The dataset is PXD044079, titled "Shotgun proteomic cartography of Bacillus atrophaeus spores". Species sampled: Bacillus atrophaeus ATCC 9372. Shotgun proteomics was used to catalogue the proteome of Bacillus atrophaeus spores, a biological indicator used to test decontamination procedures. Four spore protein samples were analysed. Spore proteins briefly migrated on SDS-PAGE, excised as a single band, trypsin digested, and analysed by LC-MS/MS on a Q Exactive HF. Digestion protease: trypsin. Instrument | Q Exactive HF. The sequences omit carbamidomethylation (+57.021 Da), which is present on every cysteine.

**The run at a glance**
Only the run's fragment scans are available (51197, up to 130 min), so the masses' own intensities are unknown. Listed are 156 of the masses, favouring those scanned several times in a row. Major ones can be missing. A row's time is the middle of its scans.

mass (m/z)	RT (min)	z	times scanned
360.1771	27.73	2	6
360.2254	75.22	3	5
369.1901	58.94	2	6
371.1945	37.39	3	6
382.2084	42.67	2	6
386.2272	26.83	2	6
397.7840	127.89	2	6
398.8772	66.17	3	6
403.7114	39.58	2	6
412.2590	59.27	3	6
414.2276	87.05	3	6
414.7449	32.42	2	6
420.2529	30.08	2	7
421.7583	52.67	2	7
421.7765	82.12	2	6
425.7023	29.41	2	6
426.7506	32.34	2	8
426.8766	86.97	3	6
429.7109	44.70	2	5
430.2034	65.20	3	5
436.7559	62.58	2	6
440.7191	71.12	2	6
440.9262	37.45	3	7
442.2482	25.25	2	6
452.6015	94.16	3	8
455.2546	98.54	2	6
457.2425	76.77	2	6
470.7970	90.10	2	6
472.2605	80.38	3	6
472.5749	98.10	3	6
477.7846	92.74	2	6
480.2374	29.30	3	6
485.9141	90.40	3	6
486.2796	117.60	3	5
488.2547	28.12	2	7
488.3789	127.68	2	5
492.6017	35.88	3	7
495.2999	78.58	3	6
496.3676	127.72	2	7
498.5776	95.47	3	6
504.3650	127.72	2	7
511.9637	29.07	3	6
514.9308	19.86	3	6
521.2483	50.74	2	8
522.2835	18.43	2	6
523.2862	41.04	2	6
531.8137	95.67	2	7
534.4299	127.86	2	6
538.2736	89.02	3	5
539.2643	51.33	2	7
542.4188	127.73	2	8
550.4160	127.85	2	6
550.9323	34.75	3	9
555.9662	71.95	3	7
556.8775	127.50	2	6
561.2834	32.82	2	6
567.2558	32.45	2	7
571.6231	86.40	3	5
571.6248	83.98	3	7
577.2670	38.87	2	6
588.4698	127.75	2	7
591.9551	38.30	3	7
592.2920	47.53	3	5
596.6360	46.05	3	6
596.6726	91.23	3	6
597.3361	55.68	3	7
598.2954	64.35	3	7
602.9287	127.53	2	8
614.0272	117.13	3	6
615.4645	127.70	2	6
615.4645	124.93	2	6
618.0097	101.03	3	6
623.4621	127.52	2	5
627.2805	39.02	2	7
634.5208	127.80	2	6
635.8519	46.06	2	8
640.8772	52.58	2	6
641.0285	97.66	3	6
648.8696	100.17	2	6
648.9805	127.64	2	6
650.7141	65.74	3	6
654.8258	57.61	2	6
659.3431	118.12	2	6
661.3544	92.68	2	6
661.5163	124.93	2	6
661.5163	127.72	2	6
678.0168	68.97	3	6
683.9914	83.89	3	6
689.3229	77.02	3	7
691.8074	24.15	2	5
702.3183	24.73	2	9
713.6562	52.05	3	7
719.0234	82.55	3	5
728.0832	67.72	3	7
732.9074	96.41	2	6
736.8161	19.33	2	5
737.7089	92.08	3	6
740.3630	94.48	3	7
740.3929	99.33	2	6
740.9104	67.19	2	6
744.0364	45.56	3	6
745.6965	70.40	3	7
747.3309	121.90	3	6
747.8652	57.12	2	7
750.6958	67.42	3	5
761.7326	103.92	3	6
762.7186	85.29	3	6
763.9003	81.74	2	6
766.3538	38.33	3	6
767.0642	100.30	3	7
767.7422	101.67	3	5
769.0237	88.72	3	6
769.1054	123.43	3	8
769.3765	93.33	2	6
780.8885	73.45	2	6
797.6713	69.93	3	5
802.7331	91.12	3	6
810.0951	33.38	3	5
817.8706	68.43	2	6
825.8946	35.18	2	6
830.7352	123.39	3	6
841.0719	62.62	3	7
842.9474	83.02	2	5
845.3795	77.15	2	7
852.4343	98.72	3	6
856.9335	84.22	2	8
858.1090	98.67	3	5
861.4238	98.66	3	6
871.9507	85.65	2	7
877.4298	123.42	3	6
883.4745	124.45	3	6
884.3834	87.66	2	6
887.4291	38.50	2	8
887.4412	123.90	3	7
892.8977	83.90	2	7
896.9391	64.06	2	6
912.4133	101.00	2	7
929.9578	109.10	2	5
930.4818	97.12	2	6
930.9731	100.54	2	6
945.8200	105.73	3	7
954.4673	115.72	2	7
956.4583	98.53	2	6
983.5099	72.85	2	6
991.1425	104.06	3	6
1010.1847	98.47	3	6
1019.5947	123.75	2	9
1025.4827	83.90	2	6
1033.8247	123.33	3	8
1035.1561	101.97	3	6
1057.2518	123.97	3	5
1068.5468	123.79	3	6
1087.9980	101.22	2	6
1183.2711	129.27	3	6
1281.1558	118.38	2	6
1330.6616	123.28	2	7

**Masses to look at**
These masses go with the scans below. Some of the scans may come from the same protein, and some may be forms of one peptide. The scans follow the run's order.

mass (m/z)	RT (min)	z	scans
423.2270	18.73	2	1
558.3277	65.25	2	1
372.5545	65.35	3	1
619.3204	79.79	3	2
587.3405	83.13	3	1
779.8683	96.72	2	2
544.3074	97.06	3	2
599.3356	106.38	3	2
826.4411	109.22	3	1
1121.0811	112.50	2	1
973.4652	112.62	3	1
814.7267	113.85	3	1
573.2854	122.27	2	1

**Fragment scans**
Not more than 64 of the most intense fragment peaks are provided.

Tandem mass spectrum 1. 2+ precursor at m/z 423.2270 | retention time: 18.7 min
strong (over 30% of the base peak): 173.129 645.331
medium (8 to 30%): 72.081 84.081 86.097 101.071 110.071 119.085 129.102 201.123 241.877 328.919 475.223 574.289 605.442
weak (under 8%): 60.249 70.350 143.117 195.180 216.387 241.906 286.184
Peak annotations:
- y4, 475.223
- y5, 574.289
- y6, 645.331
- b2, 201.123
- a2, 173.129
- immonium V, 72.081
Interpretation: TVAVGNER
Probability correct: 0.90

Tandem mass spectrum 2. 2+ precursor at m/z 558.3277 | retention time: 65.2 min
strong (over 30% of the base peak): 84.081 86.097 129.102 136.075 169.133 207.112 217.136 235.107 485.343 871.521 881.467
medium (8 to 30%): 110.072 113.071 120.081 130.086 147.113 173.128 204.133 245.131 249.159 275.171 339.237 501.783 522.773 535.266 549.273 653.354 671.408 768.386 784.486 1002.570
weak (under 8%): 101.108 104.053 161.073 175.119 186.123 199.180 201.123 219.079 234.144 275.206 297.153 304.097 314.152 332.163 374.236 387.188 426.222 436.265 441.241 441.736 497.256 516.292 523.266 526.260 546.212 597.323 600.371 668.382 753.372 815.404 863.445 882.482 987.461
Peak annotations:
- y1, 147.113
- y2, 275.206
- y4, 485.343
- y5, 600.371
- y6, 671.408
- y7, 784.486
- y8, 871.521
- y8++, 436.265
- y9, 1002.570
- y9++, 501.783
- b2, 245.131
- b3, 332.163
- y1-H2O, 129.102
- y1-NH3, 130.086
- b3-H2O, 314.152
- a2, 217.136
- internal SL-CO, 173.128
- internal SL, 201.123
- internal MS, 219.079
- internal PLK, 339.237
- internal SLAD, 387.188
- immonium K-NH3, 84.081
- immonium L/I, 86.097
- immonium K, 101.108
- immonium M, 104.053
Interpretation: IMSLADPLKK
Probability correct: 0.99

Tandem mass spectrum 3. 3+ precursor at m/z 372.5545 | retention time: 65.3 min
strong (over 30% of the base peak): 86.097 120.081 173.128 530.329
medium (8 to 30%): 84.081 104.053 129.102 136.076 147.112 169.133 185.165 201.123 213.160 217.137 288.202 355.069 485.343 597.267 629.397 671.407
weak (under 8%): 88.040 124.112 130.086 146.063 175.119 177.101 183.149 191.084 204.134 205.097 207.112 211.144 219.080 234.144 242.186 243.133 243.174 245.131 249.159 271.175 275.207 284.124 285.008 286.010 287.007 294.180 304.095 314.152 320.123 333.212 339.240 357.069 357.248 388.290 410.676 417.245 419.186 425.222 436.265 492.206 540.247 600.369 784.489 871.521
Same neutral mass as scan 2, in a different charge state and at about the same time. The peaks in common include that scan's y1, y2, y4, y5, y6, y7, y8 and y8++.
Peak annotations:
- y1, 147.112
- y2, 275.207
- y3, 388.290
- y4, 485.343
- y4++, 243.174
- y5, 600.369
- y6, 671.407
- y7, 784.489
- y8, 871.521
- y8++, 436.265
- b2, 245.131
- y1-H2O, 129.102
- y1-NH3, 130.086
- b3-H2O, 314.152
- a2, 217.137
- internal ADP, 284.124
- internal PLK, 339.240
- immonium K-NH3, 84.081
- immonium L/I, 86.097
- immonium D, 88.040
- immonium M, 104.053
Interpretation: IMSLADPLKK
Probability correct: 0.99

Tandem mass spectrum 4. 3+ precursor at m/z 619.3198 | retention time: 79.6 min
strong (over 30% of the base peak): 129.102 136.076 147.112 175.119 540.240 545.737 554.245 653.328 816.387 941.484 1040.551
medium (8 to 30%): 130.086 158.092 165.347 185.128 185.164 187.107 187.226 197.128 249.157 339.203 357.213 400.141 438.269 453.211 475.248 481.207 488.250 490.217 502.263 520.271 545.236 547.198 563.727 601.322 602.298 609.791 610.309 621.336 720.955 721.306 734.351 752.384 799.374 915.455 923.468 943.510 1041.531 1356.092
Peak annotations:
- y1, 175.119
- y3, 453.211
- y4, 540.240
- y5, 653.328
- y6, 816.387
- y7, 915.455
- b9, 941.484
- b10, 1040.551
- y1-NH3, 158.092
- y6-NH3, 799.374
- b9-H2O, 923.468
- internal VS, 187.107
- immonium Y, 136.076
Interpretation: KLPEGTVSEVYLSYDR
Probability correct: 0.90

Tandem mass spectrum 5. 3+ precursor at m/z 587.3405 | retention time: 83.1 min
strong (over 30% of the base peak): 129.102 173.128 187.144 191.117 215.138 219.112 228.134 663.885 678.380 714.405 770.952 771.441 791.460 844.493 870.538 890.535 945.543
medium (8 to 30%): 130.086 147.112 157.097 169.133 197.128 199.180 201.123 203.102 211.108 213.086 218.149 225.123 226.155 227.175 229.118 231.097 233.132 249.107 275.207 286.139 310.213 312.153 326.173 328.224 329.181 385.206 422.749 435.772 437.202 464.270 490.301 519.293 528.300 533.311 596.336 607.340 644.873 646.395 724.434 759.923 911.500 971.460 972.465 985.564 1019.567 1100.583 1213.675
Peak annotations:
- y1, 147.112
- y2, 275.207
- y7, 870.538
- y7++, 435.772
- y8, 985.564
- y9, 1100.583
- y10, 1213.675
- y10++, 607.340
- y11++, 663.885
- y12++, 714.405
- y13++, 770.952
- y14++, 844.493
- b2, 219.112
- b12++, 678.380
- y1-H2O, 129.102
- y1-NH3, 130.086
- a2, 191.117
- internal ITL-H2O, 310.213
- internal ITL, 328.224
- internal PKQLE, 596.336
- internal PKQLEK, 724.434
Interpretation: AFITLLDDPKQLEKK via the M+1 peak
Probability correct: 0.99

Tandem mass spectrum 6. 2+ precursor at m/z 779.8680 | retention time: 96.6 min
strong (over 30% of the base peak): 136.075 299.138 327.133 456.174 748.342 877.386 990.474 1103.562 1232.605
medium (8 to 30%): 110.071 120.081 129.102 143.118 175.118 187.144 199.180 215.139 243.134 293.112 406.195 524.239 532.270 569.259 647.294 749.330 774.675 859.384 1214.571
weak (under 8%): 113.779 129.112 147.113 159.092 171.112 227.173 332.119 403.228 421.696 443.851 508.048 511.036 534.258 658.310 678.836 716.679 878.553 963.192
Peak annotations:
- y1, 175.118
- y3, 403.228
- y4, 532.270
- y5, 647.294
- y6, 748.342
- y7, 877.386
- y8, 990.474
- y9, 1103.562
- y10, 1232.605
- b2, 327.133
- b3, 456.174
- b4, 569.259
- y7-H2O, 859.384
- y10-H2O, 1214.571
- a2, 299.138
- internal LI-CO, 199.180
- internal EL-CO, 215.139
- internal LI, 227.173
- internal EL, 243.134
- internal YE, 293.112
- internal YEL, 406.195
- immonium R, 129.112
- immonium Y, 136.075
Interpretation: YYELIETDELDR
Probability correct: 0.99

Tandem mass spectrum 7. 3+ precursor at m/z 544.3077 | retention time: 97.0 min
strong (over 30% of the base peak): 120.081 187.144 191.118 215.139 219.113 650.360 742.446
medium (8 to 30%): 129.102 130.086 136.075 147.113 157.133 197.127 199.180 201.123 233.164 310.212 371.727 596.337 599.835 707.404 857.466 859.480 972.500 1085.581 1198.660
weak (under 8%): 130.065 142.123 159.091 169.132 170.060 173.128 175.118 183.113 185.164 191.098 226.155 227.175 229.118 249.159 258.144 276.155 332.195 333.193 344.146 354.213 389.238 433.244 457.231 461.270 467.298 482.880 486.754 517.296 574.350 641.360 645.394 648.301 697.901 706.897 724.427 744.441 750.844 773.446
Peak annotations:
- y1, 147.113
- y2, 276.155
- y3, 389.238
- y4, 517.296
- y5, 645.394
- y6, 742.446
- y6++, 371.727
- y7, 857.466
- y8, 972.500
- y8++, 486.754
- y9, 1085.581
- y10, 1198.660
- y10++, 599.835
- y11++, 650.360
- y12++, 706.897
- b2, 219.113
- b3, 332.195
- b4, 433.244
- y1-H2O, 129.102
- y1-NH3, 130.086
- y2-H2O, 258.144
- y6-H2O, 724.427
- y11-H2O++, 641.360
- y12-H2O++, 697.901
- a2, 191.118
- internal IT-CO, 187.144
- internal IT-H2O, 197.127
- internal LL-CO, 199.180
- internal LD-CO, 201.123
- internal IT, 215.139
- internal PK, 226.155
- internal LL, 227.175
- internal LD, 229.118
- internal LDD, 344.146
- internal PKQ, 354.213
- internal LLDD, 457.231
- internal PKQL, 467.298
- internal PKQLE, 596.337
- immonium F, 120.081
Interpretation: AFITLLDDPKQLEK
Probability correct: 0.99

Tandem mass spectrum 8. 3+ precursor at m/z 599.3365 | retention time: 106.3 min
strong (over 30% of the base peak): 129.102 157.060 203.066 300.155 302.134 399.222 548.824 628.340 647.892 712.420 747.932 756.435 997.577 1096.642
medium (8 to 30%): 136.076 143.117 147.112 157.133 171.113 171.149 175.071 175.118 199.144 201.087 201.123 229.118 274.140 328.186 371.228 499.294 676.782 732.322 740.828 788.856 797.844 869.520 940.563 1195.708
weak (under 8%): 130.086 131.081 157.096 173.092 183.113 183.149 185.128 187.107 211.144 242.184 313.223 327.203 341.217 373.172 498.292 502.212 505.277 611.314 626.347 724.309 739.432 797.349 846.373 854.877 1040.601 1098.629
Peak annotations:
- y1, 175.118
- y5, 628.340
- y6, 756.435
- y7, 869.520
- y8, 940.563
- y9, 997.577
- y9++, 499.294
- y10, 1096.642
- y10++, 548.824
- y11, 1195.708
- y12++, 647.892
- y13++, 712.420
- y14++, 747.932
- b2, 203.066
- b3, 302.134
- b4, 373.172
- b5, 502.212
- y5-NH3, 611.314
- a2, 175.071
- a3, 274.140
- internal VG-CO, 129.102
- internal VA-CO, 143.117
- internal VG, 157.096
- internal AL-CO, 157.133
- internal VA, 171.113
- internal VV-CO, 171.149
- internal AE-CO, 173.092
- internal PI-CO, 183.149
- internal AL, 185.128
- internal VV, 199.144
- internal AE, 201.087
- internal EV-CO, 201.123
- internal PI, 211.144
- internal EV, 229.118
- internal LK, 242.184
- internal VAE, 300.155
- internal ALK, 313.223
- internal VVGA, 327.203
- internal EVV, 328.186
- internal VGAL, 341.217
- internal VAEV, 399.222
Interpretation: SDVAEVVVGALKPIQDR
Probability correct: 0.99

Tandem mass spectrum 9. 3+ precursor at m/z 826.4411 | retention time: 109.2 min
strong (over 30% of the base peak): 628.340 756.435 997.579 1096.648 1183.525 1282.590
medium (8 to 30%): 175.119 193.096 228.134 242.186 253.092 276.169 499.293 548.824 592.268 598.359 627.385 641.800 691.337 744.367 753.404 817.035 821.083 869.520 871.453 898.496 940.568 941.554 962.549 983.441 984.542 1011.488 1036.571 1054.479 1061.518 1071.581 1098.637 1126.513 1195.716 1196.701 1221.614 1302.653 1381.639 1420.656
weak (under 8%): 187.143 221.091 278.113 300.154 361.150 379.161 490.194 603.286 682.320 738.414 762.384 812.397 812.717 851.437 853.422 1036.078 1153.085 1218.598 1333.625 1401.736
Compared with scan 8, this peptide measures about 681.31 Da heavier. The peaks in common include scan 8's y6, y7, y8, y9, y9++, y10, y10++ and y11. Moved by the same mass: scan 8's b3 to 983.441 (b9 here), b4 to 1054.479 (b10 here), b5 to 1183.525 (b11 here).
Peak annotations:
- y1, 175.119
- y5, 628.340
- y6, 756.435
- y7, 869.520
- y8, 940.568
- y9, 997.579
- y9++, 499.293
- y10, 1096.648
- y10++, 548.824
- y11, 1195.716
- y11++, 598.359
- y17++, 898.496
- y18++, 962.549
- y19++, 1036.078
- b2, 221.091
- b3, 278.113
- b6, 682.320
- b9, 983.441
- b10, 1054.479
- b11, 1183.525
- b11++, 592.268
- b12, 1282.590
- b12++, 641.800
- b13++, 691.337
- a2, 193.096
- internal VGA, 228.134
- internal LK, 242.186
- internal FK, 276.169
- internal VAE, 300.154
- y19++ 13C, 1036.571
Interpretation: GYGEFKSDVAEVVVGALKPIQDR
Probability correct: 0.99

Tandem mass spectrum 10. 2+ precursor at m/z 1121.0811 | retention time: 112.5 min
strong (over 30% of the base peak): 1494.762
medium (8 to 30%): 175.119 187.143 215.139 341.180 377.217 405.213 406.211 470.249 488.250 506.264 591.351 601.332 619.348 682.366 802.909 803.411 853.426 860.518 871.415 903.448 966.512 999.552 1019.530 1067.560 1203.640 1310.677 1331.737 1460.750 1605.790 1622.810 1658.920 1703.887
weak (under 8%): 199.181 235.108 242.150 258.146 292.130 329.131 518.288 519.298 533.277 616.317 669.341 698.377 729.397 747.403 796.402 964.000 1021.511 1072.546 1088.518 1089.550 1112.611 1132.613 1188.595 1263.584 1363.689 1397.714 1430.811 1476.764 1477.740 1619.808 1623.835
Peak annotations:
- y4, 406.211
- y5, 519.298
- y6, 682.366
- y7, 796.402
- y8, 853.426
- y9, 966.512
- y10, 1067.560
- y13, 1310.677
- y14, 1397.714
- y15, 1494.762
- y16, 1622.810
- b2, 215.139
- b5, 506.264
- b6, 619.348
- b7, 747.403
- y15-H2O, 1476.764
- y15-NH3, 1477.740
- y16-NH3, 1605.790
- y16-H2O++, 802.909
- y16-NH3++, 803.411
- b5-H2O, 488.250
- b6-H2O, 601.332
- b7-H2O, 729.397
- a2, 187.143
- a6, 591.351
- internal FS, 235.108
- internal IQ, 242.150
- internal SGI, 258.146
- internal FSG, 292.130
- internal IFSG, 405.213
Interpretation: TIFSGIQPSGSVTLGNYIGAMK
Probability correct: 0.99
Likely co-fragmented peptide: LLQDIDLVKEVDTLKEELK (2+), giving b6 698.377, y11 1331.737, y12 1430.811, y14 1658.920

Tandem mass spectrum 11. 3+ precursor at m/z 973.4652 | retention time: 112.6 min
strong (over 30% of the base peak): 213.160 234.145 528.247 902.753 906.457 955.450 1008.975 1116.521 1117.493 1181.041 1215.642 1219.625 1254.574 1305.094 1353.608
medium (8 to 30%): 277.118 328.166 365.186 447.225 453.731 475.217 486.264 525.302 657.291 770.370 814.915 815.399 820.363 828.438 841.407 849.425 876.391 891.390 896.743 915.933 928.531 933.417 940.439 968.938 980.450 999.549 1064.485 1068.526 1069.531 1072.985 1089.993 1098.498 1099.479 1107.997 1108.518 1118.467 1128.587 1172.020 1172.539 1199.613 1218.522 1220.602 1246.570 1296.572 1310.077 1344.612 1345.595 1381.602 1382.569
Peak annotations:
- y2, 234.145
- y3, 365.186
- y4, 528.247
- y5, 657.291
- y6, 770.370
- y7, 841.407
- y8, 955.450
- y9, 1068.526
- y13++, 814.915
- y15++, 915.933
- y16++, 980.450
- y17++, 1008.975
- y18++, 1072.985
- y19++, 1116.521
- y20++, 1181.041
- y21++, 1254.574
- y22++, 1305.094
- y23++, 1353.608
- y23+++, 902.753
- y24+++, 940.439
- b2, 213.160
- y18-NH3++, 1064.485
- y19-NH3++, 1107.997
- y20-H2O++, 1172.020
- y20-NH3++, 1172.539
- y22-NH3++, 1296.572
- y23-H2O++, 1344.612
- internal FE, 277.118
- internal PTFE, 475.217
- y9 13C, 1069.531
Interpretation: VLPTFESQGESDREQFINALEYMSK
Probability correct: 0.99

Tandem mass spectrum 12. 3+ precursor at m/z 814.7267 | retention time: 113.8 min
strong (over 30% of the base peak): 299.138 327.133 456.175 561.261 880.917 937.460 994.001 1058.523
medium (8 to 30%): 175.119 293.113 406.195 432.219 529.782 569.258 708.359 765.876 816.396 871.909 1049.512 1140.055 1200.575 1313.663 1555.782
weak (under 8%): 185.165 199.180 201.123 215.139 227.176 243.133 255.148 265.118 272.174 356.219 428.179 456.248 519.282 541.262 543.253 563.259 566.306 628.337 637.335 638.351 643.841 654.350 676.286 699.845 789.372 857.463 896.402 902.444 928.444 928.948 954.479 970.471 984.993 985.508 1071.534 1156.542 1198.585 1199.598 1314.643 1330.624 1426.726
Compared with scan 6, the neutral mass is about 883.44 Da heavier. Shared peaks include scan 6's b2, b3, b4 and y1.
Peak annotations:
- y1, 175.119
- y4, 432.219
- y5, 561.261
- y6, 676.286
- y7, 789.372
- y9++, 529.782
- y11++, 643.841
- y12++, 708.359
- y13++, 765.876
- y14++, 816.396
- y15++, 880.917
- y16++, 937.460
- y17++, 994.001
- y18++, 1058.523
- y19++, 1140.055
- b2, 327.133
- b3, 456.175
- b4, 569.258
- y5-H2O, 543.253
- y12-NH3++, 699.845
- y15-H2O++, 871.909
- y16-NH3++, 928.948
- y17-H2O++, 984.993
- y18-H2O++, 1049.512
- a2, 299.138
- a3, 428.179
- a4, 541.262
- internal LI-CO, 199.180
- internal EL-CO, 215.139
- internal LI, 227.176
- internal EL, 243.133
- internal YE-CO, 265.118
- internal YE, 293.113
- internal ELI, 356.219
- internal YEL, 406.195
- internal YELI, 519.282
Interpretation: YYELIETDELDRILDEGAER
Probability correct: 0.99

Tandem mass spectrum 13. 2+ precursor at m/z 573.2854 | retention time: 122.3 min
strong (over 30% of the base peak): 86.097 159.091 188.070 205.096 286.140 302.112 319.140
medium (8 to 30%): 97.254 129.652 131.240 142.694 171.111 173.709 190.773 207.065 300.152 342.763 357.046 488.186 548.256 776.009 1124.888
Peak annotations:
- y1, 205.096
- y2, 319.140
- b2, 171.111
- b3, 300.152
- y2-NH3, 302.112
- y3-NH3, 488.186
- internal GEV, 286.140
- immonium L/I, 86.097
- immonium W, 159.091
Interpretation: IGEVELWNW
Probability correct: 0.99

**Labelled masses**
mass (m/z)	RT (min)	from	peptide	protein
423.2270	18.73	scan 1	TVAVGNER	YhdL (A0ABN3ZB98)
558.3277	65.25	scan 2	IMSLADPLKK	trpS
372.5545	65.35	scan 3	IMSLADPLKK	trpS
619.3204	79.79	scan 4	KLPEGTVSEVYLSYDR	YhdL (A0ABN3ZB98)
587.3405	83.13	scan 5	AFITLLDDPKQLEKK via the M+1 peak	trpS
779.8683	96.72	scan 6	YYELIETDELDR	trpS
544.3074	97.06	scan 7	AFITLLDDPKQLEK	trpS
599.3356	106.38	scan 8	SDVAEVVVGALKPIQDR	trpS
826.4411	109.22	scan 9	GYGEFKSDVAEVVVGALKPIQDR	trpS
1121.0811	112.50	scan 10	TIFSGIQPSGSVTLGNYIGAMK	trpS
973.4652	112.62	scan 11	VLPTFESQGESDREQFINALEYMSK	YhdL (A0ABN3ZB98)
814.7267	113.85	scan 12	YYELIETDELDRILDEGAER	trpS
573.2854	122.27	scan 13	IGEVELWNW	YhdL (A0ABN3ZB98)

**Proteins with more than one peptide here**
- Scans 1, 4, 11 and 13: 4 peptides of YhdL (BATR1942_02375, A0ABN3ZB98). These scans cover residues 153-160, 207-222, 269-293 and 349-357 of its 357 residues.
- Scans 2, 3, 5, 6, 7, 8, 9, 10 and 12: 8 peptides of Tryptophan--tRNA ligase (trpS, A0ABN3Z9P5). These scans cover residues 4-25, 184-193, 203-217 and 265-307 of its 330 residues.